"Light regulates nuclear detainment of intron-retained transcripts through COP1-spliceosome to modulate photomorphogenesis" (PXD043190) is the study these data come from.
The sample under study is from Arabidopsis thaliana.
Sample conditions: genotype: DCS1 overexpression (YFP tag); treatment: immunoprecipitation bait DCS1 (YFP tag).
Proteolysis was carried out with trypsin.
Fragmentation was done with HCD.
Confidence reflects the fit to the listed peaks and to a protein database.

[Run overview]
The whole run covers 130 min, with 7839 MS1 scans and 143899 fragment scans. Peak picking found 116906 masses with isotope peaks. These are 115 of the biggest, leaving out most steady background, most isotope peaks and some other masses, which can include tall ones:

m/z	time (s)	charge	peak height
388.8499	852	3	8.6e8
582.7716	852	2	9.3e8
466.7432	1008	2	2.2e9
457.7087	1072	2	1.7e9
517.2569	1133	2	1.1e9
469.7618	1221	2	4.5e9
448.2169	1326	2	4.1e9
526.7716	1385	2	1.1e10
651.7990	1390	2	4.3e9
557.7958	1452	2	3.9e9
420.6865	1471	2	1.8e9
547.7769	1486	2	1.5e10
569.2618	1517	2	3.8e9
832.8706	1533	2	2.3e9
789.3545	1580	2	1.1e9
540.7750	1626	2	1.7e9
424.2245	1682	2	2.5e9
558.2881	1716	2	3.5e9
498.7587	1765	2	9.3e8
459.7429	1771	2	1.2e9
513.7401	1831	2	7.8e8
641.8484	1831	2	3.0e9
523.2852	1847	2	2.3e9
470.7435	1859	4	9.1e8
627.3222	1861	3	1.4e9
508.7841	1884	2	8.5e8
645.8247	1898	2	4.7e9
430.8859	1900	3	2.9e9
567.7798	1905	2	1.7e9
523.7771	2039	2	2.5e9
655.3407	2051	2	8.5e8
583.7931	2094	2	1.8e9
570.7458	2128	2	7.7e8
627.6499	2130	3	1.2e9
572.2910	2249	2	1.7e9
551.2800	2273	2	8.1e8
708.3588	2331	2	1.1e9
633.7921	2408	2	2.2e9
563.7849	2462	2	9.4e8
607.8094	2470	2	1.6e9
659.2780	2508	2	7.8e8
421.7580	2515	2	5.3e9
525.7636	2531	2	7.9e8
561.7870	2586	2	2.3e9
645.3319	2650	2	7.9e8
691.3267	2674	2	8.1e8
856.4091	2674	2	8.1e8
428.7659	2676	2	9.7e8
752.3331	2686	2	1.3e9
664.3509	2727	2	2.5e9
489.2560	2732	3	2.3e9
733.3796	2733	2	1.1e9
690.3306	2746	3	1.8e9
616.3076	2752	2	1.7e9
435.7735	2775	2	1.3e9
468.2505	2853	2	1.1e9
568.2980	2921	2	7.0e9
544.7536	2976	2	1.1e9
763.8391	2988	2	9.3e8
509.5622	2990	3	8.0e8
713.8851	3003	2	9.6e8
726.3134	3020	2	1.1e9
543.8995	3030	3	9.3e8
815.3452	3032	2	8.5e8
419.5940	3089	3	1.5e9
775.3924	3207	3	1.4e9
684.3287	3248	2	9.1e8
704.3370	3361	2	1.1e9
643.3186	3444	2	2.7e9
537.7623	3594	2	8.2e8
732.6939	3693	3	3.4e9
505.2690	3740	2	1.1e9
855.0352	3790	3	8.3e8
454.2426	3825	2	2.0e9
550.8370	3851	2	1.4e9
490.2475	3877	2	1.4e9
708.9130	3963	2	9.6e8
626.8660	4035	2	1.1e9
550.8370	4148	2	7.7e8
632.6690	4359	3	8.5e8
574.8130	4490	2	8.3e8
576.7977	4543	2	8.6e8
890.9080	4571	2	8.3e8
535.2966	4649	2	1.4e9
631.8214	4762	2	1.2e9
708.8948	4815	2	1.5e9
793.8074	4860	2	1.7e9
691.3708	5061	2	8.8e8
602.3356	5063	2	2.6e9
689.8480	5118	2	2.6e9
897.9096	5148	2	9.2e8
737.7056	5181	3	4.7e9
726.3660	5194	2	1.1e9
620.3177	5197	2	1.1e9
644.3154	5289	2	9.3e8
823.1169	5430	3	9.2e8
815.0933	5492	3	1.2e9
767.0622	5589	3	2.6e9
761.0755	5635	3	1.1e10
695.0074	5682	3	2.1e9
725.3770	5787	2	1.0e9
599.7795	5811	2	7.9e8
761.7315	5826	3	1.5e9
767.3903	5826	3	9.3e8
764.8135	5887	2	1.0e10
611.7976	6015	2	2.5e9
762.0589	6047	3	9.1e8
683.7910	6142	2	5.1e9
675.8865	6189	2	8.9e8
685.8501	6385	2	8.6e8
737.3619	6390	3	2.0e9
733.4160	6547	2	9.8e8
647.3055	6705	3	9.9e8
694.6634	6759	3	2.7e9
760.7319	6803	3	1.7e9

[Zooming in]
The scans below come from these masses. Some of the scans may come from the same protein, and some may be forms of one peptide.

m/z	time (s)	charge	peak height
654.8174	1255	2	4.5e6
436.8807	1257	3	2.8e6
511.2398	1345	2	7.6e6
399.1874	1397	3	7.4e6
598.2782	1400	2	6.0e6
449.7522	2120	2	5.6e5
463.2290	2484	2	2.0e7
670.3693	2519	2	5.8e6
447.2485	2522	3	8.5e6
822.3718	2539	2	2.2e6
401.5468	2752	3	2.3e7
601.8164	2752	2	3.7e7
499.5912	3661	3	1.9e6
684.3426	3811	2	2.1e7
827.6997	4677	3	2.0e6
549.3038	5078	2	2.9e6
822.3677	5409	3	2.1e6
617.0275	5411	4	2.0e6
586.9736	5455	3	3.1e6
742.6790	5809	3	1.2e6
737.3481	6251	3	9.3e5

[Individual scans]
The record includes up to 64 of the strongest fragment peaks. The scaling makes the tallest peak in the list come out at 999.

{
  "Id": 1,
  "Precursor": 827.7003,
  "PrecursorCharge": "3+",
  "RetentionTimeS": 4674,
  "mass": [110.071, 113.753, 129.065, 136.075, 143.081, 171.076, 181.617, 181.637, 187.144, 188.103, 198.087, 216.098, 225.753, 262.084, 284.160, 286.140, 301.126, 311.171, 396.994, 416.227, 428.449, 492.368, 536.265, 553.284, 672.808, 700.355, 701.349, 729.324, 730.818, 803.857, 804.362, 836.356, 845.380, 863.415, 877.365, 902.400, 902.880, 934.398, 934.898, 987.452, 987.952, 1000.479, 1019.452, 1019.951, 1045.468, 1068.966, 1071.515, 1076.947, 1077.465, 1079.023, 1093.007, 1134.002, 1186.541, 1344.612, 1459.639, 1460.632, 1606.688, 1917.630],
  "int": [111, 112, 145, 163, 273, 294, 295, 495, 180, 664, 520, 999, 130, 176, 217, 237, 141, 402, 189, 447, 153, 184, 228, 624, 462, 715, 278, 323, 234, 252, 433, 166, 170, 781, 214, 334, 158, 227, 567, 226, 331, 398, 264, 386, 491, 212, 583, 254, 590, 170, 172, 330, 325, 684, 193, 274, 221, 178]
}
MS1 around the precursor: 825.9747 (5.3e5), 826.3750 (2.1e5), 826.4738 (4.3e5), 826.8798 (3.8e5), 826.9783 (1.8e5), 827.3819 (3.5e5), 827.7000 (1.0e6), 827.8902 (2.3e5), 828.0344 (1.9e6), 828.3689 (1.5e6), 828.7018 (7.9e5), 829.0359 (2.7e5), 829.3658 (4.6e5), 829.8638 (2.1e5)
Likeliest peptide: NTLDGLNM[Oxidation]FDGTDAHYFHSGPR, 99%
Protein: 1,4-alpha-glucan-branching enzyme 2-2, chloroplastic/amyloplastic (SBE2.2, Q9LZS3)
Peak identities: [(416.227, "y4"), (553.284, "y5"), (700.355, "y6"), (863.415, "y7"), (1000.479, "y8"), (1071.515, "y9"), (536.265, "y9(2+)"), (1186.541, "y10"), (1344.612, "y12"), (672.808, "y12(2+)"), (1459.639, "y13"), (1606.688, "y14"), (803.857, "y14(2+)"), (877.365, "y15(2+)"), (934.398, "y16(2+)"), (1019.452, "y18(2+)"), (216.098, "b2"), (1076.947, "b19(2+)"), (845.380, "y15-64(2+)"), (902.400, "y16-64(2+)"), (987.452, "y18-64(2+)"), (198.087, "b2-18"), (311.171, "b3-18"), (188.103, "a2"), (262.084, "internal-NM[Oxidation]"), (286.140, "internal-LDG"), (110.071, "imm. H"), (136.075, "imm. Y"), (804.362, "y14(2+) isotope"), (987.952, "y18-64(2+) isotope"), (1019.951, "y18(2+) isotope"), (1460.632, "y13 isotope")]

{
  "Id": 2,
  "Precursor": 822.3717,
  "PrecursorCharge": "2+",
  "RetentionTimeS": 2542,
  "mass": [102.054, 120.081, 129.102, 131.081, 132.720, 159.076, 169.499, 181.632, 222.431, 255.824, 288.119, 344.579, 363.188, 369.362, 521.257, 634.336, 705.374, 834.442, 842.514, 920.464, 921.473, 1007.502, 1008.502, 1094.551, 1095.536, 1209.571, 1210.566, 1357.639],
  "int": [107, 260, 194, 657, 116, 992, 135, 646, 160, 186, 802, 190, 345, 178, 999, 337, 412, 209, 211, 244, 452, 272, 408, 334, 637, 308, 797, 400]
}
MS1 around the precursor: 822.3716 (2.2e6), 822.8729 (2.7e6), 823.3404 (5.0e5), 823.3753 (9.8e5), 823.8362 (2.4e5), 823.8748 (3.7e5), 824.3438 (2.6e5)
Likeliest peptide: SAEFDSSSQAISASEK, 99%
Protein: 1,4-alpha-glucan-branching enzyme 2-2, chloroplastic/amyloplastic (SBE2.2, Q9LZS3)
Peak identities: [(363.188, "y3"), (521.257, "y5"), (634.336, "y6"), (705.374, "y7"), (920.464, "y9"), (1007.502, "y10"), (1094.551, "y11"), (1209.571, "y12"), (159.076, "b2"), (288.119, "b3"), (129.102, "y1-18"), (131.081, "a2"), (102.054, "imm. E"), (120.081, "imm. F")]

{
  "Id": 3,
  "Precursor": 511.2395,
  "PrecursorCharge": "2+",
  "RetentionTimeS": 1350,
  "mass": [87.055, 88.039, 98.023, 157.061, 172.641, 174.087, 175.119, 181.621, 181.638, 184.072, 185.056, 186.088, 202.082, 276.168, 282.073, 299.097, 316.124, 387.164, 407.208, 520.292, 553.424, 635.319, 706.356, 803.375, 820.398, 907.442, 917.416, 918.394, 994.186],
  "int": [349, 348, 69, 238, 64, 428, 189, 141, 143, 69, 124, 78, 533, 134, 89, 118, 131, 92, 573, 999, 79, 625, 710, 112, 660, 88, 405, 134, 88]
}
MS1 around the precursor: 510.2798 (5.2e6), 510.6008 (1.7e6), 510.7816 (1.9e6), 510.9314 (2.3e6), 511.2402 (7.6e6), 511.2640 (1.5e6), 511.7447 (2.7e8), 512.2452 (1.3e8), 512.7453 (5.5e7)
Likeliest peptide: NSNADIMTR, 99%
Protein: 1,4-alpha-glucan-branching enzyme 2-2, chloroplastic/amyloplastic (SBE2.2, Q9LZS3)
Peak identities: [(175.119, "y1"), (276.168, "y2"), (407.208, "y3"), (520.292, "y4"), (635.319, "y5"), (706.356, "y6"), (820.398, "y7"), (202.082, "b2"), (316.124, "b3"), (387.164, "b4"), (803.375, "y7-17"), (184.072, "b2-18"), (185.056, "b2-17"), (299.097, "b3-17"), (87.055, "a1"), (174.087, "a2"), (186.088, "internal-NA"), (88.039, "imm. D")]

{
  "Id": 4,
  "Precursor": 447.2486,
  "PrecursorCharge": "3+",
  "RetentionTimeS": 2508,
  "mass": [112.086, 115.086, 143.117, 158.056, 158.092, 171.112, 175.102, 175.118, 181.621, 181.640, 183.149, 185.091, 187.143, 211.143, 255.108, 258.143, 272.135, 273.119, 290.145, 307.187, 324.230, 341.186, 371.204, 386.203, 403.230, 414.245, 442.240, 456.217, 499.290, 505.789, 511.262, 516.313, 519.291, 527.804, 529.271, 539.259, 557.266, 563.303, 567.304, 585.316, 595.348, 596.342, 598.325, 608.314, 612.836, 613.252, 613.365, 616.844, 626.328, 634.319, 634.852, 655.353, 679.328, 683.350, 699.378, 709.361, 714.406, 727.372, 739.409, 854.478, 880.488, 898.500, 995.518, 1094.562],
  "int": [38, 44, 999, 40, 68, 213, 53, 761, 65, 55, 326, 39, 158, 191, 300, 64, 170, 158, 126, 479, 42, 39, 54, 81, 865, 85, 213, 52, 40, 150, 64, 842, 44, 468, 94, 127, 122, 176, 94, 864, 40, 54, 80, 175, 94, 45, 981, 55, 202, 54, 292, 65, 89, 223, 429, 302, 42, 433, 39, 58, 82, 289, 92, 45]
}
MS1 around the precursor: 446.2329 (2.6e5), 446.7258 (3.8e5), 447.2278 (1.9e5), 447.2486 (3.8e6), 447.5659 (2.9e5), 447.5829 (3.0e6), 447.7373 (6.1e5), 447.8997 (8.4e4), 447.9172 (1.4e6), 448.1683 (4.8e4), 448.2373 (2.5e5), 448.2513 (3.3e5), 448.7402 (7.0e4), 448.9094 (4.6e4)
Likeliest peptide: AVDRPSTPLIDR, 99%
Protein: 1,4-alpha-glucan-branching enzyme 2-2, chloroplastic/amyloplastic (SBE2.2, Q9LZS3)
Peak identities: [(175.118, "y1"), (290.145, "y2"), (403.230, "y3"), (516.313, "y4"), (613.365, "y5"), (307.187, "y5(2+)"), (898.500, "y8"), (527.804, "y9(2+)"), (585.316, "y10(2+)"), (634.852, "y11(2+)"), (171.112, "b2"), (442.240, "b4"), (626.328, "b6"), (727.372, "b7"), (158.092, "y1-17"), (272.135, "y2-18"), (273.119, "y2-17"), (386.203, "y3-17"), (499.290, "y4-17"), (596.342, "y5-17"), (880.488, "y8-18"), (519.291, "y9-17(2+)"), (608.314, "b6-18"), (709.361, "b7-18"), (143.117, "a2"), (258.143, "a3"), (414.245, "a4"), (699.378, "a7"), (183.149, "internal-PL-28"), (185.091, "internal-PS"), (211.143, "internal-PL"), (324.230, "internal-PLI"), (371.204, "internal-VDR"), (456.217, "internal-DRPS"), (112.086, "imm. R-17")]

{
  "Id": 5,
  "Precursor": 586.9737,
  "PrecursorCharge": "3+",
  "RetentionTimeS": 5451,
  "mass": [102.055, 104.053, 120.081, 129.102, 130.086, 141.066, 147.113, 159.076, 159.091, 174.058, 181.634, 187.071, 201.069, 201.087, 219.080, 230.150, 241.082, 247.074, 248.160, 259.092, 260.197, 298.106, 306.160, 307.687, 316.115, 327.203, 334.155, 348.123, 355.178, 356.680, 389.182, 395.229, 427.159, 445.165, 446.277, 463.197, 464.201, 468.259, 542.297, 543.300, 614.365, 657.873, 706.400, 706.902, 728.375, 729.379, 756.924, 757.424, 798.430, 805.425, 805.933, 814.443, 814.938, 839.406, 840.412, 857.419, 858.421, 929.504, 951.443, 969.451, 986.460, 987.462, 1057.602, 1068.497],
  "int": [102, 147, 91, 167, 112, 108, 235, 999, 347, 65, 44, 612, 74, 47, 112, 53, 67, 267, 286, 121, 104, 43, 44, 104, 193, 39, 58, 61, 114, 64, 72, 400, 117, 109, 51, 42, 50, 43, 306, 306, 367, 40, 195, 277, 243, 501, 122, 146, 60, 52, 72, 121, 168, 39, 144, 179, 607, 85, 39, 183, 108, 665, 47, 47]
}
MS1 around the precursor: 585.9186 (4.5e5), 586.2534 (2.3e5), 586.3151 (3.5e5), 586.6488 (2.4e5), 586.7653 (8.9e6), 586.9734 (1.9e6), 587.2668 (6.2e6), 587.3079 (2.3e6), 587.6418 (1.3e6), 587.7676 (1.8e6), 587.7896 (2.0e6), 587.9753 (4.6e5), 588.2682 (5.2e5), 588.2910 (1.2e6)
Likeliest peptide: MDTPSGIKDSIPAWIK, 99%
Protein: 1,4-alpha-glucan-branching enzyme 2-2, chloroplastic/amyloplastic (SBE2.2, Q9LZS3) (or a close relative)
Peak identities: [(147.113, "y1"), (260.197, "y2"), (446.277, "y3"), (614.365, "y5"), (307.687, "y5(2+)"), (929.504, "y8"), (1057.602, "y9"), (657.873, "y12(2+)"), (706.400, "y13(2+)"), (756.924, "y14(2+)"), (814.443, "y15(2+)"), (247.074, "b2"), (348.123, "b3"), (129.102, "y1-18"), (130.086, "y1-17"), (805.425, "y15-18(2+)"), (427.159, "b4-18"), (219.080, "a2"), (355.178, "internal-PAW"), (468.259, "internal-IPAW"), (104.053, "imm. M"), (159.091, "imm. W"), (706.902, "y13(2+) isotope"), (757.424, "y14(2+) isotope"), (805.933, "y15-18(2+) isotope"), (814.938, "y15(2+) isotope")]
Likely also present: DAEEWFFTK (2+, m/z 586.77): b2 187.071, y2 248.160, b3 316.115, y3 395.229, y4 542.297, y5 728.375, y6 857.419, y7 986.460

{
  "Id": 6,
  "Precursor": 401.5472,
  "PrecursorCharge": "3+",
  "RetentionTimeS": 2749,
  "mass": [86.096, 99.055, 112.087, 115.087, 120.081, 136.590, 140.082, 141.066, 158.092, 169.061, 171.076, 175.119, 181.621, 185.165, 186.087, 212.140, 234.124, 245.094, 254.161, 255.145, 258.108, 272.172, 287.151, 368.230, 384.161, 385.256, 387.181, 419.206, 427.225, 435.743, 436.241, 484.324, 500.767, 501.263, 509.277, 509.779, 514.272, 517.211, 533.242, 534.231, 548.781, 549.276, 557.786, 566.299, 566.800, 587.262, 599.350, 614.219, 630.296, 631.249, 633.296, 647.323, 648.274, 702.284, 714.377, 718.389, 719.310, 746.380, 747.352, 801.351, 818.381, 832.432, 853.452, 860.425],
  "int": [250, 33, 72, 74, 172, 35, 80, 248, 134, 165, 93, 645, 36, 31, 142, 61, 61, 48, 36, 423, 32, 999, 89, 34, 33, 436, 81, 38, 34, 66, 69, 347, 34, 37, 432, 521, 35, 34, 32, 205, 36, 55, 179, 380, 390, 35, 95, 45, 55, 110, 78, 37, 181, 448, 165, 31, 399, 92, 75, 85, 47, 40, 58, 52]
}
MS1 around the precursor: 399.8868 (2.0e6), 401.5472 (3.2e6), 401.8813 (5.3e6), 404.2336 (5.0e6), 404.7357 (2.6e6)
Likeliest peptide: ANFRDDVLPR, 99%
Protein: 1,4-alpha-glucan-branching enzyme 2-2, chloroplastic/amyloplastic (SBE2.2, Q9LZS3) (or a close relative)
Peak identities: [(175.119, "y1"), (272.172, "y2"), (136.590, "y2(2+)"), (385.256, "y3"), (484.324, "y4"), (599.350, "y5"), (714.377, "y6"), (435.743, "y7(2+)"), (509.277, "y8(2+)"), (566.299, "y9(2+)"), (186.087, "b2"), (719.310, "b6"), (818.381, "b7"), (254.161, "y2-18"), (255.145, "y2-17"), (368.230, "y3-17"), (853.452, "y7-17"), (500.767, "y8-17(2+)"), (557.786, "y9-17(2+)"), (169.061, "b2-17"), (587.262, "b5-17"), (702.284, "b6-17"), (801.351, "b7-17"), (158.092, "a2"), (419.206, "internal-FRD"), (534.231, "internal-FRDD"), (86.096, "imm. L/I"), (112.087, "imm. R-17"), (120.081, "imm. F"), (436.241, "y7(2+) isotope"), (509.779, "y8(2+) isotope"), (566.800, "y9(2+) isotope")]

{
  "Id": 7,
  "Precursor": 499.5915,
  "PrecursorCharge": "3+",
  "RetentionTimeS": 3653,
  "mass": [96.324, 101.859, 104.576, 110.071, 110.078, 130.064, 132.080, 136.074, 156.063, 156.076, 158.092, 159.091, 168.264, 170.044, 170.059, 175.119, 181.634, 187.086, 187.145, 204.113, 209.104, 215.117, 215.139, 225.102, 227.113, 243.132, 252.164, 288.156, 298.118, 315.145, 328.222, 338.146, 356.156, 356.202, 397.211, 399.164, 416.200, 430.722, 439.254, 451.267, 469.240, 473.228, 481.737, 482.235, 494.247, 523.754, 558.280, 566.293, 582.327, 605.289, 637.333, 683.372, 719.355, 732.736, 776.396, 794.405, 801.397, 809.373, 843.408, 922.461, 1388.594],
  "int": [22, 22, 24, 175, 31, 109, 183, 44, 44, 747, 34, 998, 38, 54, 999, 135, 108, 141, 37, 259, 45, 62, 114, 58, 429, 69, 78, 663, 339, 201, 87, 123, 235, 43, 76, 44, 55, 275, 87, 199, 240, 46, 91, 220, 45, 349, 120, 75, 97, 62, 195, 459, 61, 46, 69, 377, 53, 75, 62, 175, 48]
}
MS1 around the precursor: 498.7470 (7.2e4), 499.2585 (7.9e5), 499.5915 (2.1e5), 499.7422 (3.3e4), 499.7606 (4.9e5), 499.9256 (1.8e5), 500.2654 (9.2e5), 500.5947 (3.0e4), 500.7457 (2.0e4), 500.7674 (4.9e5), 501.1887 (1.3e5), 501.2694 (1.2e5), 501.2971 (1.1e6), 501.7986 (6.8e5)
Likeliest peptide: RRFDLGDADYLR, 99%
Protein: 1,4-alpha-glucan-branching enzyme 2-2, chloroplastic/amyloplastic (SBE2.2, Q9LZS3)
Peak identities: [(175.119, "y1"), (451.267, "y3"), (566.293, "y4"), (637.333, "y5"), (809.373, "y7"), (922.461, "y8"), (288.156, "b4(2+)"), (430.722, "b7(2+)"), (523.754, "b9(2+)"), (605.289, "b10(2+)"), (158.092, "y1-17"), (558.280, "b4-17"), (843.408, "b7-17"), (136.074, "imm. Y")]

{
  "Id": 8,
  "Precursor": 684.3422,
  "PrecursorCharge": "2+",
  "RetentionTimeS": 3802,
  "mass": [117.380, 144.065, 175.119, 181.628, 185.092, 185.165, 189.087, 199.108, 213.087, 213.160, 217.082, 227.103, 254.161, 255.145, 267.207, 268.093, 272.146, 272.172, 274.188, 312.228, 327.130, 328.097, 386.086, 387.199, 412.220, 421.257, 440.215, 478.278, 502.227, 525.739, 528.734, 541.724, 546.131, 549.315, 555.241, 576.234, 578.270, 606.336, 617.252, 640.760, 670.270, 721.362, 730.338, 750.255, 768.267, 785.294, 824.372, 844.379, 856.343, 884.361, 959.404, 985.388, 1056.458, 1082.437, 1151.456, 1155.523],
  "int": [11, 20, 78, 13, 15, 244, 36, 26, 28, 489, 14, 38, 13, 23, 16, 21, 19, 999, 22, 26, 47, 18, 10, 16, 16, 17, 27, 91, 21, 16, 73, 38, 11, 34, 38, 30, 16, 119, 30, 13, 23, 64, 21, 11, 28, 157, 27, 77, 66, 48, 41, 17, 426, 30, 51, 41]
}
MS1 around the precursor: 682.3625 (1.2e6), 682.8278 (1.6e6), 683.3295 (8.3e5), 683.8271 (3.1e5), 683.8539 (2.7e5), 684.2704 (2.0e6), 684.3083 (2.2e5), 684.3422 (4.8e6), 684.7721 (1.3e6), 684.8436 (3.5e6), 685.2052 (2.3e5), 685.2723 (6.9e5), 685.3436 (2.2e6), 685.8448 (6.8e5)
Likeliest peptide: VLVPDNLDDDPR, 99%
Protein: 1,4-alpha-glucan-branching enzyme 2-2, chloroplastic/amyloplastic (SBE2.2, Q9LZS3)
Peak identities: [(175.119, "y1"), (272.172, "y2"), (387.199, "y3"), (502.227, "y4"), (617.252, "y5"), (730.338, "y6"), (844.379, "y7"), (959.404, "y8"), (1056.458, "y9"), (528.734, "y9(2+)"), (1155.523, "y10"), (578.270, "y10(2+)"), (213.160, "b2"), (312.228, "b3"), (254.161, "y2-18"), (255.145, "y2-17"), (185.165, "a2"), (185.092, "internal-PD-28"), (213.087, "internal-PD"), (327.130, "internal-PDN"), (440.215, "internal-PDNL"), (555.241, "internal-PDNLD"), (670.270, "internal-PDNLDD")]

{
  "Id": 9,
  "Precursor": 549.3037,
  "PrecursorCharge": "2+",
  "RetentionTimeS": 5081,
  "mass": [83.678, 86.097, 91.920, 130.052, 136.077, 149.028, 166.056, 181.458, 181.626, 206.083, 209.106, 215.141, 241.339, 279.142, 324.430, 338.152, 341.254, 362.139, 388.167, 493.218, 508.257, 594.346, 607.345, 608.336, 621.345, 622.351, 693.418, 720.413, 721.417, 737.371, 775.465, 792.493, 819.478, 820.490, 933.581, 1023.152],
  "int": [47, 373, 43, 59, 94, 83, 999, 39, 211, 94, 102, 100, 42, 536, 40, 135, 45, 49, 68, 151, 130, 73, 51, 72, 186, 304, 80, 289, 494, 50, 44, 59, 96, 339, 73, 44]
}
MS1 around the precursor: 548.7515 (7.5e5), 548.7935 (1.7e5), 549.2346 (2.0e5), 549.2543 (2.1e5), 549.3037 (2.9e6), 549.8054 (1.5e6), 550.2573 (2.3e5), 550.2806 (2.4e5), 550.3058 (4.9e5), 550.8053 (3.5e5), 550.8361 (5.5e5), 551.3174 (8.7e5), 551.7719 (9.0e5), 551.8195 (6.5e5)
Likeliest peptide: AHELGLVVLM[Oxidation], 99%
Protein: 1,4-alpha-glucan-branching enzyme 2-2, chloroplastic/amyloplastic (SBE2.2, Q9LZS3) (or a close relative)
Peak identities: [(166.056, "y1"), (279.142, "y2"), (209.106, "b2"), (338.152, "b3"), (508.257, "b5"), (621.345, "b6"), (720.413, "b7"), (819.478, "b8"), (215.141, "y2-64"), (86.097, "imm. L/I")]

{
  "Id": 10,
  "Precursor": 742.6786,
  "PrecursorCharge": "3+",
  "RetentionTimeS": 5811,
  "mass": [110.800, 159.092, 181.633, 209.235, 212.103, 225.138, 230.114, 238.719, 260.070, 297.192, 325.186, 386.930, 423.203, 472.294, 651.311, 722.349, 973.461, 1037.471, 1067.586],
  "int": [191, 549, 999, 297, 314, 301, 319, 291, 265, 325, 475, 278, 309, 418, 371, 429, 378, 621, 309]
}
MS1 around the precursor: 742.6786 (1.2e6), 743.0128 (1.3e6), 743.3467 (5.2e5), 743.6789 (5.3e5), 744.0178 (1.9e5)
Likeliest peptide: AASLIGDFNNWNSNADIM[Oxidation]TR, 90%
Protein: 1,4-alpha-glucan-branching enzyme 2-2, chloroplastic/amyloplastic (SBE2.2, Q9LZS3)
Peak identities: [(423.203, "y3"), (212.103, "y3(2+)"), (651.311, "y5"), (722.349, "y6"), (1037.471, "y9"), (230.114, "b3"), (325.186, "b4-18"), (159.092, "imm. W")]

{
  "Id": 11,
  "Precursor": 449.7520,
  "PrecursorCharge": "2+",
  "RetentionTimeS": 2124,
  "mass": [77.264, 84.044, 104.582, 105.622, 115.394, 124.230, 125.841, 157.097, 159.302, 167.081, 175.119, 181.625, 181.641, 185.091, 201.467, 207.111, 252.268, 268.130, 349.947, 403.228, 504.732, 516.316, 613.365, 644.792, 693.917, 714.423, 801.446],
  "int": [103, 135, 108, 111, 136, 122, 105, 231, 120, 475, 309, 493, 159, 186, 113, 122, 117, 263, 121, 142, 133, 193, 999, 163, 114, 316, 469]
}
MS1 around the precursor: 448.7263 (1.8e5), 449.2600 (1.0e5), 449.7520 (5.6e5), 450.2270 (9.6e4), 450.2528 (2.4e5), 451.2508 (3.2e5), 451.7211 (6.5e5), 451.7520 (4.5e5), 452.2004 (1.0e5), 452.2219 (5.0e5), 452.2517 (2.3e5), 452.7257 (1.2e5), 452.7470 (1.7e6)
Relative to scan 4, this peptide measures about 441.23 Da lighter. Recurring here: that scan's y1, y3, y4 and y5. Shifted by that mass: that scan's b6 to 185.091 (b2 here).
Likeliest peptide: PSTPLIDR, 99%
Protein: 1,4-alpha-glucan-branching enzyme 2-2, chloroplastic/amyloplastic (SBE2.2, Q9LZS3)
Peak identities: [(175.119, "y1"), (403.228, "y3"), (516.316, "y4"), (613.365, "y5"), (714.423, "y6"), (801.446, "y7"), (185.091, "b2"), (167.081, "b2-18"), (268.130, "b3-18"), (157.097, "a2")]

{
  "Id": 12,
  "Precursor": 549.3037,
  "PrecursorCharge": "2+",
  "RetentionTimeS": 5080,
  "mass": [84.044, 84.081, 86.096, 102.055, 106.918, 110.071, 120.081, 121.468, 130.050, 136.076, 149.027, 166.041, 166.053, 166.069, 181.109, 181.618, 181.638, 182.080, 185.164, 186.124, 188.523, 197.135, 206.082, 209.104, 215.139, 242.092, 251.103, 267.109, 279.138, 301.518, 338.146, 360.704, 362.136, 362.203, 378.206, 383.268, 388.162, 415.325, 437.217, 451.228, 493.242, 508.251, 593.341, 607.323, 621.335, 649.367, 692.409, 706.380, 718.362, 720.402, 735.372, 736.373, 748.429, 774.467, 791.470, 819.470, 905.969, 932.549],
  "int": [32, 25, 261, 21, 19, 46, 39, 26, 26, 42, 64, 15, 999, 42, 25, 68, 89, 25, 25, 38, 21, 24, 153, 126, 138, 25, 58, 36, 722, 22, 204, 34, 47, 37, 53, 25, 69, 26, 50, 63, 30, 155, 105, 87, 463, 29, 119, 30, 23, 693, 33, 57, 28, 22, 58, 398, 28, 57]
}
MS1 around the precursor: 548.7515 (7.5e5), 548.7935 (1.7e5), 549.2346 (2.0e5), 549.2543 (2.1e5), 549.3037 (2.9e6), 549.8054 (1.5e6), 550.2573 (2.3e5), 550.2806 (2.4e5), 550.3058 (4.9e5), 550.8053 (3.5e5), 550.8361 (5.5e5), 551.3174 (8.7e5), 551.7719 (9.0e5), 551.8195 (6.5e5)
Same precursor as scan 9 and at about the same time. Recurring here: that scan's b2, b3, b5, b6, b7, b8, y1 and y2.
Likeliest peptide: AHELGLVVLM[Oxidation], 99%
Protein: 1,4-alpha-glucan-branching enzyme 2-2, chloroplastic/amyloplastic (SBE2.2, Q9LZS3) (or a close relative)
Peak identities: [(166.053, "y1"), (279.138, "y2"), (378.206, "y3"), (209.104, "b2"), (338.146, "b3"), (451.228, "b4"), (508.251, "b5"), (621.335, "b6"), (720.402, "b7"), (360.704, "b7(2+)"), (819.470, "b8"), (932.549, "b9"), (215.139, "y2-64"), (181.109, "a2"), (593.341, "a6"), (692.409, "a7"), (267.109, "internal-HE"), (437.217, "internal-HELG"), (84.044, "imm. E-18"), (86.096, "imm. L/I"), (102.055, "imm. E"), (110.071, "imm. H")]

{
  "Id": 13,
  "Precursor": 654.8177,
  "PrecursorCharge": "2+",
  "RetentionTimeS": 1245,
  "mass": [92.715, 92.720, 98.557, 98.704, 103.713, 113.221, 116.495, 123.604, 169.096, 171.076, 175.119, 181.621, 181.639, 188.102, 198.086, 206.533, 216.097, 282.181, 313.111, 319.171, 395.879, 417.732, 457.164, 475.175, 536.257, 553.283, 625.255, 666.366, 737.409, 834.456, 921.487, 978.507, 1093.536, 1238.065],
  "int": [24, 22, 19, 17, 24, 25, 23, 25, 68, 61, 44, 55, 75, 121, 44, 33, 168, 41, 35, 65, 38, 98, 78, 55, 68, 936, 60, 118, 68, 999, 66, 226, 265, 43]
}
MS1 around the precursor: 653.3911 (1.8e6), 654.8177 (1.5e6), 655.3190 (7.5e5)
Likeliest peptide: NTDGSPAIPHGSR, 99%
Protein: 1,4-alpha-glucan-branching enzyme 2-2, chloroplastic/amyloplastic (SBE2.2, Q9LZS3)
Peak identities: [(175.119, "y1"), (319.171, "y3"), (553.283, "y5"), (666.366, "y6"), (737.409, "y7"), (834.456, "y8"), (417.732, "y8(2+)"), (921.487, "y9"), (978.507, "y10"), (1093.536, "y11"), (216.097, "b2"), (475.175, "b5"), (536.257, "y5-17"), (198.086, "b2-18"), (313.111, "b3-18"), (457.164, "b5-18"), (625.255, "b7-18"), (188.102, "a2"), (169.096, "internal-PA"), (282.181, "internal-PAI")]

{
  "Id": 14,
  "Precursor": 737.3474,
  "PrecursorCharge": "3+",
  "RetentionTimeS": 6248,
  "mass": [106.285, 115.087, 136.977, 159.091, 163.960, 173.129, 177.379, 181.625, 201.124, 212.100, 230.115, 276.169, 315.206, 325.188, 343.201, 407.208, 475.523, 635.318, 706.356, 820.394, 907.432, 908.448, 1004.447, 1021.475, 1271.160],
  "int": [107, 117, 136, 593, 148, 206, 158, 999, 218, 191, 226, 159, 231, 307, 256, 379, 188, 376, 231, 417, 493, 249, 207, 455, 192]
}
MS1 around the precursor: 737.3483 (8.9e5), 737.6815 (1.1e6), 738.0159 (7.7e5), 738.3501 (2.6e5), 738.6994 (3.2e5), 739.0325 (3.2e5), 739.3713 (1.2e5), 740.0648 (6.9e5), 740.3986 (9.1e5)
Against scan 10, the neutral mass is about 15.99 Da lighter. Shared peaks include scan 10's b3. Shifted by that mass: scan 10's y3 to 407.208, y5 to 635.318, y6 to 706.356, y9 to 1021.475.
Likeliest peptide: AASLIGDFNNWNSNADIMTR, 90%
Protein: 1,4-alpha-glucan-branching enzyme 2-2, chloroplastic/amyloplastic (SBE2.2, Q9LZS3)
Peak identities: [(276.169, "y2"), (407.208, "y3"), (635.318, "y5"), (706.356, "y6"), (820.394, "y7"), (907.432, "y8"), (1021.475, "y9"), (230.115, "b3"), (343.201, "b4"), (1004.447, "y9-17"), (212.100, "b3-18"), (325.188, "b4-18"), (115.087, "a2"), (315.206, "a4"), (173.129, "internal-SL-28"), (201.124, "internal-SL"), (159.091, "imm. W")]

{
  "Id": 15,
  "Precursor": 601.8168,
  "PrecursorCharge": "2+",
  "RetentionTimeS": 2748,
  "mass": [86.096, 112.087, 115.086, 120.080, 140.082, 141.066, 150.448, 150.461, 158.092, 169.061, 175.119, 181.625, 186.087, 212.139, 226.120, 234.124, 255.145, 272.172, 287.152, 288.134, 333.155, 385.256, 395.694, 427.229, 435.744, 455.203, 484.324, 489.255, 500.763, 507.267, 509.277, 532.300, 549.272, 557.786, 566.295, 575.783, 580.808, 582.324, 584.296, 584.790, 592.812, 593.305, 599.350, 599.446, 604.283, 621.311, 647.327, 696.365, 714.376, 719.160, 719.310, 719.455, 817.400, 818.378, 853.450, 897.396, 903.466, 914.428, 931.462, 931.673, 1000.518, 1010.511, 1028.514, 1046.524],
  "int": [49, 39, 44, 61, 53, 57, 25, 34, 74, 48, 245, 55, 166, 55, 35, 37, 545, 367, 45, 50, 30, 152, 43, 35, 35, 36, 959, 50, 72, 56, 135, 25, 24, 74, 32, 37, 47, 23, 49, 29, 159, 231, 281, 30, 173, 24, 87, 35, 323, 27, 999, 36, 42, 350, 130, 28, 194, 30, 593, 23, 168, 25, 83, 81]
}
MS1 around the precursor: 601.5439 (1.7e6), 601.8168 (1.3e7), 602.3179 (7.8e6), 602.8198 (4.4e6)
The same neutral mass as scan 6, at another charge and at about the same time. The peaks in common include that scan's y2, y3, y4, y5, y6, y7(2+), y8(2+) and y9(2+).
Likeliest peptide: ANFRDDVLPR, 99%
Protein: 1,4-alpha-glucan-branching enzyme 2-2, chloroplastic/amyloplastic (SBE2.2, Q9LZS3) (or a close relative)
Peak identities: [(175.119, "y1"), (272.172, "y2"), (385.256, "y3"), (484.324, "y4"), (599.350, "y5"), (714.376, "y6"), (435.744, "y7(2+)"), (509.277, "y8(2+)"), (566.295, "y9(2+)"), (186.087, "b2"), (333.155, "b3"), (489.255, "b4"), (604.283, "b5"), (719.310, "b6"), (818.378, "b7"), (931.462, "b8"), (1028.514, "b9"), (255.145, "y2-17"), (582.324, "y5-17"), (696.365, "y6-18"), (853.450, "y7-17"), (427.229, "y7-17(2+)"), (1000.518, "y8-17"), (500.763, "y8-17(2+)"), (557.786, "y9-17(2+)"), (169.061, "b2-17"), (914.428, "b8-17"), (1010.511, "b9-18"), (158.092, "a2"), (903.466, "a8"), (592.812, "parent-18(2+)"), (593.305, "parent-17(2+)"), (86.096, "imm. L/I"), (112.087, "imm. R-17"), (120.080, "imm. F")]

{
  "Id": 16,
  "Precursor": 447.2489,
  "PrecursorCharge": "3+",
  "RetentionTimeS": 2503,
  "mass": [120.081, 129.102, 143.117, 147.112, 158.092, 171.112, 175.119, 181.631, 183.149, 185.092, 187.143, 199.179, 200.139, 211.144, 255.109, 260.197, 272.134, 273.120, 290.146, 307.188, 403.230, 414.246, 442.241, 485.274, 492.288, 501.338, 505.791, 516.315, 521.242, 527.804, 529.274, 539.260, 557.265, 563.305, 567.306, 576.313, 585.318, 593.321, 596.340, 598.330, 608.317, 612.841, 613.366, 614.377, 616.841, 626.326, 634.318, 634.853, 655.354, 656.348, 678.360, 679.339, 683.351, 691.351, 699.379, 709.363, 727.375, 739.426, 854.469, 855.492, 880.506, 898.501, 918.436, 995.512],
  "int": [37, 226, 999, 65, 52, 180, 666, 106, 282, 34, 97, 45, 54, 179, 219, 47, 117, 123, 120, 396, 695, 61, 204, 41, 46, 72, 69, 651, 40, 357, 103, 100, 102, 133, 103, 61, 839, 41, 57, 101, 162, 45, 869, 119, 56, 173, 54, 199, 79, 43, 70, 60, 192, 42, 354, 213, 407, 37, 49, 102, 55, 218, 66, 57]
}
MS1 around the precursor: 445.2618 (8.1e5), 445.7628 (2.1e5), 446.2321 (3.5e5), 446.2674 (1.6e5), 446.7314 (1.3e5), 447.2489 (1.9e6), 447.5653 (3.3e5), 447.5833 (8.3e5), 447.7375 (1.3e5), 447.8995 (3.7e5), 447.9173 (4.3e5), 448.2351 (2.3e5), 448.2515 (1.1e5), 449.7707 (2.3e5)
Same precursor as scan 4 and at about the same time. The peaks in common include that scan's y3, y4, y5, y5(2+), y8, y9(2+), y10(2+) and y11(2+).
Likeliest peptide: AVDRPSTPLIDR, 99%
Protein: 1,4-alpha-glucan-branching enzyme 2-2, chloroplastic/amyloplastic (SBE2.2, Q9LZS3)
Peak identities: [(175.119, "y1"), (290.146, "y2"), (403.230, "y3"), (516.315, "y4"), (613.366, "y5"), (307.188, "y5(2+)"), (898.501, "y8"), (527.804, "y9(2+)"), (585.318, "y10(2+)"), (634.853, "y11(2+)"), (171.112, "b2"), (442.241, "b4"), (626.326, "b6"), (727.375, "b7"), (158.092, "y1-17"), (272.134, "y2-18"), (273.120, "y2-17"), (596.340, "y5-17"), (576.313, "y10-18(2+)"), (608.317, "b6-18"), (709.363, "b7-18"), (143.117, "a2"), (414.246, "a4"), (598.330, "a6"), (699.379, "a7"), (183.149, "internal-PL-28"), (185.092, "internal-PS"), (211.144, "internal-PL")]

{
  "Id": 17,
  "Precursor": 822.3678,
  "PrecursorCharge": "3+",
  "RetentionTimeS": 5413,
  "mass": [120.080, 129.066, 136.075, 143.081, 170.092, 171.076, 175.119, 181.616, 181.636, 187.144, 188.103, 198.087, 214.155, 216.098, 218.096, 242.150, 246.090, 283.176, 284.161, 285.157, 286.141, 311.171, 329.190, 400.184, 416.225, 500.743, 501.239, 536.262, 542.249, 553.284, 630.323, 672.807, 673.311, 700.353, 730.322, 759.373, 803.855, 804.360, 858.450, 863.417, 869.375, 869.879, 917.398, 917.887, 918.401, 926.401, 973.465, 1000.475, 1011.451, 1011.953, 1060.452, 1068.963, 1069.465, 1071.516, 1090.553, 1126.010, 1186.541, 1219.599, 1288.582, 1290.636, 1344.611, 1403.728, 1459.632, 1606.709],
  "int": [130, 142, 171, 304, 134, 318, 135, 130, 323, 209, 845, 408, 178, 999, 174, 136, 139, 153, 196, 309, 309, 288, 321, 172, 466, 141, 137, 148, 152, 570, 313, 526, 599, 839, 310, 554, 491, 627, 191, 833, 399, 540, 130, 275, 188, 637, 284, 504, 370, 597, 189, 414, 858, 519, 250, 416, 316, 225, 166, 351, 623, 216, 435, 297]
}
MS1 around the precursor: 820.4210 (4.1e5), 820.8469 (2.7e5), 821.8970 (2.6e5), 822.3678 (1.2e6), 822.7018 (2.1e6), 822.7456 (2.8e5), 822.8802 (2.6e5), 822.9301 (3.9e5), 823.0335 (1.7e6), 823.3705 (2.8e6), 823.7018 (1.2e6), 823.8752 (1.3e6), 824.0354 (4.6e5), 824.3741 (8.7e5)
Compared with scan 1, the neutral mass is about 16.00 Da lighter. The peaks in common include that scan's y9, y9(2+), y10, y12, y12(2+), y13, y14 and y14(2+). Moved by the same mass, divided by the ion's charge: scan 1's b19(2+) to 1068.963, y15(2+) to 869.375, y16(2+) to 926.401, y18(2+) to 1011.451.
Likeliest peptide: NTLDGLNMFDGTDAHYFHSGPR, 99%
Protein: 1,4-alpha-glucan-branching enzyme 2-2, chloroplastic/amyloplastic (SBE2.2, Q9LZS3)
Peak identities: [(175.119, "y1"), (329.190, "y3"), (416.225, "y4"), (553.284, "y5"), (700.353, "y6"), (863.417, "y7"), (1000.475, "y8"), (500.743, "y8(2+)"), (1071.516, "y9"), (536.262, "y9(2+)"), (1186.541, "y10"), (1344.611, "y12"), (672.807, "y12(2+)"), (1459.632, "y13"), (730.322, "y13(2+)"), (1606.709, "y14"), (803.855, "y14(2+)"), (869.375, "y15(2+)"), (926.401, "y16(2+)"), (1011.451, "y18(2+)"), (216.098, "b2"), (1068.963, "b19(2+)"), (917.398, "y16-18(2+)"), (917.887, "y16-17(2+)"), (198.087, "b2-18"), (311.171, "b3-18"), (1060.452, "b19-17(2+)"), (188.103, "a2"), (218.096, "internal-NM-28"), (246.090, "internal-NM"), (285.157, "internal-GLN"), (286.141, "internal-LDG"), (400.184, "internal-DGLN"), (120.080, "imm. F"), (136.075, "imm. Y"), (673.311, "y12(2+) isotope"), (804.360, "y14(2+) isotope"), (869.879, "y15(2+) isotope"), (1011.953, "y18(2+) isotope"), (1069.465, "b19(2+) isotope")]

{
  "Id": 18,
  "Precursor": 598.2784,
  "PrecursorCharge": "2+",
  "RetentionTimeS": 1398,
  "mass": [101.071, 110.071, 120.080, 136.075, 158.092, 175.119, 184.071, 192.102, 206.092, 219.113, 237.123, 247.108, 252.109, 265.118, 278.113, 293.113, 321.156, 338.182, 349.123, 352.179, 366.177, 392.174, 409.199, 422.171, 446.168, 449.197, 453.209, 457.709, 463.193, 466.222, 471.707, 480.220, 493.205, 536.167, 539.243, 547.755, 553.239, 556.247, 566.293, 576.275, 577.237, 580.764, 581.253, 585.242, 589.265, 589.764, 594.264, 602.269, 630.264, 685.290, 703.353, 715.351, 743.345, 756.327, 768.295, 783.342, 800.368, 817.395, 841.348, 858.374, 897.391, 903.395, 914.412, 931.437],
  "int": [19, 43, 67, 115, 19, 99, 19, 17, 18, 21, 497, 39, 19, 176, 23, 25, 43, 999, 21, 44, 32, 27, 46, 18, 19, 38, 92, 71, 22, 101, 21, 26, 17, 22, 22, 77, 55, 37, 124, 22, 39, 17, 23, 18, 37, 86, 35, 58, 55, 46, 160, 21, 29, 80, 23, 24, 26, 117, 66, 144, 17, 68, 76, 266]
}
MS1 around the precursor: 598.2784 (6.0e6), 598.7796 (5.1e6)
Likeliest peptide: TYNNHLDYR, 99%
Protein: 1,4-alpha-glucan-branching enzyme 2-2, chloroplastic/amyloplastic (SBE2.2, Q9LZS3)
Peak identities: [(175.119, "y1"), (338.182, "y2"), (453.209, "y3"), (566.293, "y4"), (703.353, "y5"), (352.179, "y5(2+)"), (817.395, "y6"), (409.199, "y6(2+)"), (931.437, "y7"), (466.222, "y7(2+)"), (547.755, "y8(2+)"), (265.118, "b2"), (493.205, "b4"), (630.264, "b5"), (743.345, "b6"), (858.374, "b7"), (158.092, "y1-17"), (321.156, "y2-17"), (800.368, "y6-17"), (914.412, "y7-17"), (457.709, "y7-17(2+)"), (539.243, "y8-17(2+)"), (247.108, "b2-18"), (841.348, "b7-17"), (237.123, "a2"), (602.269, "a5"), (715.351, "a6"), (589.764, "parent-17(2+)"), (252.109, "internal-NH"), (278.113, "internal-YN"), (366.177, "internal-HLD"), (480.220, "internal-NHLD"), (110.071, "imm. H"), (136.075, "imm. Y")]

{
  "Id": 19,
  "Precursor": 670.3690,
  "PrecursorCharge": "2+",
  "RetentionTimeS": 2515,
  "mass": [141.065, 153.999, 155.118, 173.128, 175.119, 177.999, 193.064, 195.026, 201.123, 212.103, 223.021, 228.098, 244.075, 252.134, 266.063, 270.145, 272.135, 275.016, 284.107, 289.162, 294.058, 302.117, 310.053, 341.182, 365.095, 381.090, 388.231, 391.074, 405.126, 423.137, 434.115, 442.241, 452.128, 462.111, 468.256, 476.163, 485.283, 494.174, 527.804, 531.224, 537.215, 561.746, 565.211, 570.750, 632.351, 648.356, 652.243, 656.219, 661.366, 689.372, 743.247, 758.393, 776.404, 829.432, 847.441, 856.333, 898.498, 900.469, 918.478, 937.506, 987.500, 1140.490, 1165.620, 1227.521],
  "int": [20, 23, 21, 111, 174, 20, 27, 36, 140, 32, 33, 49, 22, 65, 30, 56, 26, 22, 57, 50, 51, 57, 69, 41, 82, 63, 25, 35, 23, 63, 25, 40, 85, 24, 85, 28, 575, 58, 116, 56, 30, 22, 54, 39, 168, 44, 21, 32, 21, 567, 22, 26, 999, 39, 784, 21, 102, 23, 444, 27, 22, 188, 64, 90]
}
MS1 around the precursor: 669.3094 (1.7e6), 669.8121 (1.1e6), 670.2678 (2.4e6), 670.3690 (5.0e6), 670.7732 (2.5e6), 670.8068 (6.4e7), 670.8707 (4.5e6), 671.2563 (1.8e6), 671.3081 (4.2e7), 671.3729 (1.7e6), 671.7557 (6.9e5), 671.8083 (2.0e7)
The same neutral mass as scan 4, in a different charge state and at about the same time. Shared peaks include scan 4's b4, y1, y8 and y9(2+).
Likeliest peptide: AVDRPSTPLIDR, 55%
Protein: 1,4-alpha-glucan-branching enzyme 2-2, chloroplastic/amyloplastic (SBE2.2, Q9LZS3), if the peptide is right
Peak identities: [(175.119, "y1"), (898.498, "y8"), (527.804, "y9(2+)"), (442.241, "b4"), (937.506, "b9"), (1165.620, "b11"), (272.135, "y2-18"), (661.366, "parent-18(2+)")]

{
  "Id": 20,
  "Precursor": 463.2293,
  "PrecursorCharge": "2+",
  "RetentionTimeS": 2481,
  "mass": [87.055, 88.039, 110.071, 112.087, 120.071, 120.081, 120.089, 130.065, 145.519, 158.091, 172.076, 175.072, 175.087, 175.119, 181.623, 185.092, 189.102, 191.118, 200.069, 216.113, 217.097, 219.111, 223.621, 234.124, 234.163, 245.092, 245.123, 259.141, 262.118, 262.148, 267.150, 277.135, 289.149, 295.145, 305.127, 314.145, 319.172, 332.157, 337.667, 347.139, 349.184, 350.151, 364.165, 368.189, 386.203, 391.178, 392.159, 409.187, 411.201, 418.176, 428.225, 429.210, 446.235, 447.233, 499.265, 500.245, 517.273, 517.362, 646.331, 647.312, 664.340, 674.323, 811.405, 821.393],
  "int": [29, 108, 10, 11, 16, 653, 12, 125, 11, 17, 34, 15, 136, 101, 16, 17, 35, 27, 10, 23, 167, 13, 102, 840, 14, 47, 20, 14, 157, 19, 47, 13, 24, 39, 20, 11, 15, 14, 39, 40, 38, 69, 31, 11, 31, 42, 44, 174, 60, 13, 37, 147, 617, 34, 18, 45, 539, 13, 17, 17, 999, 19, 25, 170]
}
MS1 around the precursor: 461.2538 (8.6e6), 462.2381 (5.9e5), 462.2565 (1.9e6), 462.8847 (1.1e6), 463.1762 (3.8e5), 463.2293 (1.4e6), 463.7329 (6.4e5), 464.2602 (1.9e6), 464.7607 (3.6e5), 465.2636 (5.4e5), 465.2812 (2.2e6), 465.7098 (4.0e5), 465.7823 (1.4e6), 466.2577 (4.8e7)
Likeliest peptide: NFFAPSSR, 99%
Protein: 1,4-alpha-glucan-branching enzyme 2-2, chloroplastic/amyloplastic (SBE2.2, Q9LZS3) (or a close relative)
Peak identities: [(175.119, "y1"), (262.148, "y2"), (349.184, "y3"), (446.235, "y4"), (223.621, "y4(2+)"), (517.273, "y5"), (259.141, "y5(2+)"), (664.340, "y6"), (811.405, "y7"), (262.118, "b2"), (409.187, "b3"), (158.091, "y1-17"), (245.123, "y2-17"), (332.157, "y3-17"), (428.225, "y4-18"), (429.210, "y4-17"), (499.265, "y5-18"), (500.245, "y5-17"), (646.331, "y6-18"), (647.312, "y6-17"), (245.092, "b2-17"), (391.178, "b3-18"), (392.159, "b3-17"), (87.055, "a1"), (234.124, "a2"), (175.072, "internal-SS"), (185.092, "internal-PS"), (191.118, "internal-FA-28"), (219.111, "internal-FA"), (267.150, "internal-FF-28"), (295.145, "internal-FF"), (112.087, "imm. R-17"), (120.081, "imm. F")]

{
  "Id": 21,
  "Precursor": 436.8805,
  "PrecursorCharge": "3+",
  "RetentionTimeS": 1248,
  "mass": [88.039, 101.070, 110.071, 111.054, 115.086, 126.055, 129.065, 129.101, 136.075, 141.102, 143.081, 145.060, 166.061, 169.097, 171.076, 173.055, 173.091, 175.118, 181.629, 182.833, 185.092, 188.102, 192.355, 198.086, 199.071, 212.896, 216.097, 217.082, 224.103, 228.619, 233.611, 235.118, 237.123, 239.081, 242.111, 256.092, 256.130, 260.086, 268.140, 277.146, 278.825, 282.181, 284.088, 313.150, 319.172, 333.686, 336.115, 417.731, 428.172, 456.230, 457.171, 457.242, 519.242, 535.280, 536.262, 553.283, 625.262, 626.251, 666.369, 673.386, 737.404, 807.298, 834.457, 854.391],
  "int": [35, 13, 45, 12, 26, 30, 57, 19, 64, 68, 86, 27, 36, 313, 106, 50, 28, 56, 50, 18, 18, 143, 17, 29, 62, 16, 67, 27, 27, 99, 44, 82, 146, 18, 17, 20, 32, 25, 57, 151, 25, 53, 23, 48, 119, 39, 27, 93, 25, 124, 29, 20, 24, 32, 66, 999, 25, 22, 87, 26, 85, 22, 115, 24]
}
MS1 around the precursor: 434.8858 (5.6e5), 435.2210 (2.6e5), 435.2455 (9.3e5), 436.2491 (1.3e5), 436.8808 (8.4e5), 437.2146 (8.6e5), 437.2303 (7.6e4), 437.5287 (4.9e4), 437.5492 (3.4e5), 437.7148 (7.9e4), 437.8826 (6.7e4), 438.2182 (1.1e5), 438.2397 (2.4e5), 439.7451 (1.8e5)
The same neutral mass as scan 13, at another charge and at about the same time. Recurring here: scan 13's b2, y1, y3, y5, y6, y7, y8 and y8(2+).
Likeliest peptide: NTDGSPAIPHGSR, 99%
Protein: 1,4-alpha-glucan-branching enzyme 2-2, chloroplastic/amyloplastic (SBE2.2, Q9LZS3)
Peak identities: [(175.118, "y1"), (319.172, "y3"), (456.230, "y4"), (228.619, "y4(2+)"), (553.283, "y5"), (277.146, "y5(2+)"), (666.369, "y6"), (333.686, "y6(2+)"), (737.404, "y7"), (834.457, "y8"), (417.731, "y8(2+)"), (216.097, "b2"), (536.262, "y5-17"), (268.140, "y5-18(2+)"), (198.086, "b2-18"), (199.071, "b2-17"), (457.171, "b5-18"), (625.262, "b7-18"), (188.102, "a2"), (141.102, "internal-PA-28"), (145.060, "internal-GS"), (169.097, "internal-PA"), (173.055, "internal-DG"), (185.092, "internal-SP"), (217.082, "internal-TD"), (224.103, "internal-GSP-18"), (235.118, "internal-PH"), (242.111, "internal-GSP"), (256.130, "internal-SPA"), (260.086, "internal-DGS"), (282.181, "internal-PAI"), (313.150, "internal-GSPA"), (88.039, "imm. D"), (110.071, "imm. H")]

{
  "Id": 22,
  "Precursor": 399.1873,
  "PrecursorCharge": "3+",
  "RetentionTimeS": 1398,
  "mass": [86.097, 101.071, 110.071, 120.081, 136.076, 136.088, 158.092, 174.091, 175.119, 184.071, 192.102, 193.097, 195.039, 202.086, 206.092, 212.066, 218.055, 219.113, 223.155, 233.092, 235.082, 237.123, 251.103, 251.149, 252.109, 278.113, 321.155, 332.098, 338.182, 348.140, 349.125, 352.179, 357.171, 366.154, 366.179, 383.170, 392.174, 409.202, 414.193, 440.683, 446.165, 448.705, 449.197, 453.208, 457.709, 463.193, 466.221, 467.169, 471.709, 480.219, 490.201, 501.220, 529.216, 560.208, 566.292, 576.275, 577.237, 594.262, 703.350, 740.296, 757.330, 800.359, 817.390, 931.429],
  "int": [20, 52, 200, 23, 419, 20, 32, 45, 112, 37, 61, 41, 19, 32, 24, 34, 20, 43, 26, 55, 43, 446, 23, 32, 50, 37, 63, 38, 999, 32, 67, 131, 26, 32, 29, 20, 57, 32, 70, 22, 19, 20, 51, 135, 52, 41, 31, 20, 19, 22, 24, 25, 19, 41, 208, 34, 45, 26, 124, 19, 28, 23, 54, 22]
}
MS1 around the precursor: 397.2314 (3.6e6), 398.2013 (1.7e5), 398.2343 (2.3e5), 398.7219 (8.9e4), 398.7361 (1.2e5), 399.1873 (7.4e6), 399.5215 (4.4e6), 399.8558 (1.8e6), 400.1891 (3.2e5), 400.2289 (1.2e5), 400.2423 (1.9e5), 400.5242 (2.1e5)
Same neutral mass as scan 18, in a different charge state and at about the same time. Recurring here: that scan's y3, y4, y5, y5(2+), y6, y6(2+), y7 and y7(2+).
Likeliest peptide: TYNNHLDYR, 99%
Protein: 1,4-alpha-glucan-branching enzyme 2-2, chloroplastic/amyloplastic (SBE2.2, Q9LZS3)
Peak identities: [(175.119, "y1"), (338.182, "y2"), (453.208, "y3"), (566.292, "y4"), (703.350, "y5"), (352.179, "y5(2+)"), (817.390, "y6"), (409.202, "y6(2+)"), (931.429, "y7"), (466.221, "y7(2+)"), (158.092, "y1-17"), (321.155, "y2-17"), (800.359, "y6-17"), (457.709, "y7-17(2+)"), (237.123, "a2"), (223.155, "internal-HL-28"), (251.149, "internal-HL"), (252.109, "internal-NH"), (278.113, "internal-YN"), (366.154, "internal-NNH"), (366.179, "internal-HLD"), (480.219, "internal-NHLD"), (529.216, "internal-YNNH"), (86.097, "imm. L/I"), (110.071, "imm. H"), (136.076, "imm. Y")]

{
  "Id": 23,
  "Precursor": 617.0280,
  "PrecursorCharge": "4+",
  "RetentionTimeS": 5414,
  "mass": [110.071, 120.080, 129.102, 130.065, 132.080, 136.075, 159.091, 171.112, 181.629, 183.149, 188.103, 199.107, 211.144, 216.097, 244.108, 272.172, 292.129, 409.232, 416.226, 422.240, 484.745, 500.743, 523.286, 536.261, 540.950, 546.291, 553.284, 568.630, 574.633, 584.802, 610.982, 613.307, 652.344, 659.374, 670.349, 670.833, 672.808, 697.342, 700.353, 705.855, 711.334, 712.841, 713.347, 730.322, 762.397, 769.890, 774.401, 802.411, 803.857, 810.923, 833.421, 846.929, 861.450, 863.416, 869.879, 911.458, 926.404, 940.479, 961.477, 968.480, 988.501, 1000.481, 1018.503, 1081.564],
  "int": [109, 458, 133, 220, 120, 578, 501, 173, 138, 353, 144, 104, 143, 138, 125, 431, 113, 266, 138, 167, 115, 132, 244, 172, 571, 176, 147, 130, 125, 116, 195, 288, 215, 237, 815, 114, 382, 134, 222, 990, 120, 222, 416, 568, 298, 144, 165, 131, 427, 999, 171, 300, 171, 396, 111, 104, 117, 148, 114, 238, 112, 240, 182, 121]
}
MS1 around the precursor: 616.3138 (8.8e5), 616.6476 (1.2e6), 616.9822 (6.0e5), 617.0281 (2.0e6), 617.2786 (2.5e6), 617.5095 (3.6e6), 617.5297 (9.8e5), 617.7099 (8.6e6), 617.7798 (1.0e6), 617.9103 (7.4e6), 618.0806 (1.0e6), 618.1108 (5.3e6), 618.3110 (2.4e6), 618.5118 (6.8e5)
Same neutral mass as scan 17, in a different charge state and at about the same time. The peaks in common include that scan's y7, y8, y8(2+), y9(2+), y12(2+), y13(2+), y14(2+) and y16(2+).
Likeliest peptide: NTLDGLNMFDGTDAHYFHSGPR, 99%
Protein: 1,4-alpha-glucan-branching enzyme 2-2, chloroplastic/amyloplastic (SBE2.2, Q9LZS3)
Peak identities: [(272.172, "y2"), (416.226, "y4"), (553.284, "y5"), (700.353, "y6"), (863.416, "y7"), (1000.481, "y8"), (500.743, "y8(2+)"), (536.261, "y9(2+)"), (672.808, "y12(2+)"), (730.322, "y13(2+)"), (803.857, "y14(2+)"), (926.404, "y16(2+)"), (216.097, "b2"), (711.334, "b7-17"), (188.103, "a2"), (110.071, "imm. H"), (120.080, "imm. F"), (136.075, "imm. Y")]

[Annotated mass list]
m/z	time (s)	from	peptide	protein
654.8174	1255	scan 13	NTDGSPAIPHGSR	SBE2.2
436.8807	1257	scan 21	NTDGSPAIPHGSR	SBE2.2
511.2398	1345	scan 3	NSNADIMTR	SBE2.2
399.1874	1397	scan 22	TYNNHLDYR	SBE2.2
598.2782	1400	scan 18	TYNNHLDYR	SBE2.2
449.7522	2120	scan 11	PSTPLIDR	SBE2.2
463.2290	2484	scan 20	NFFAPSSR	SBE2.2 (or a close relative)
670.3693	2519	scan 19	AVDRPSTPLIDR (uncertain)	SBE2.2, if the peptide is right
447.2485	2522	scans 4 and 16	AVDRPSTPLIDR	SBE2.2
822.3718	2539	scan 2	SAEFDSSSQAISASEK	SBE2.2
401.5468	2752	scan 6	ANFRDDVLPR	SBE2.2 (or a close relative)
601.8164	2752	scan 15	ANFRDDVLPR	SBE2.2 (or a close relative)
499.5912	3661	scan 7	RRFDLGDADYLR	SBE2.2
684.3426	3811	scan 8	VLVPDNLDDDPR	SBE2.2
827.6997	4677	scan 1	NTLDGLNM[Oxidation]FDGTDAHYFHSGPR	SBE2.2
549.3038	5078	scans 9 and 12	AHELGLVVLM[Oxidation]	SBE2.2 (or a close relative)
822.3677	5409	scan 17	NTLDGLNMFDGTDAHYFHSGPR	SBE2.2
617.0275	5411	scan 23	NTLDGLNMFDGTDAHYFHSGPR	SBE2.2
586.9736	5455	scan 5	MDTPSGIKDSIPAWIK	SBE2.2 (or a close relative)
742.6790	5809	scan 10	AASLIGDFNNWNSNADIM[Oxidation]TR	SBE2.2
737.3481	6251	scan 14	AASLIGDFNNWNSNADIMTR	SBE2.2

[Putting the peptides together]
- Scans 1, 2, 3, 4, 5, 6, 7, 8, 9, 10, 11, 12, 13, 14, 15, 16, 17, 18, 20, 21, 22 and 23: 14 peptides of 1,4-alpha-glucan-branching enzyme 2-2, chloroplastic/amyloplastic (SBE2.2, Q9LZS3). These scans cover residues 50-77, 134-142, 190-209, 222-234, 239-254, 311-320, 349-356, 370-379, 389-410, 597-608 and 669-680 of its 805 residues. 4 of the peptides could also come from a close relative. Scan 19 may belong here too.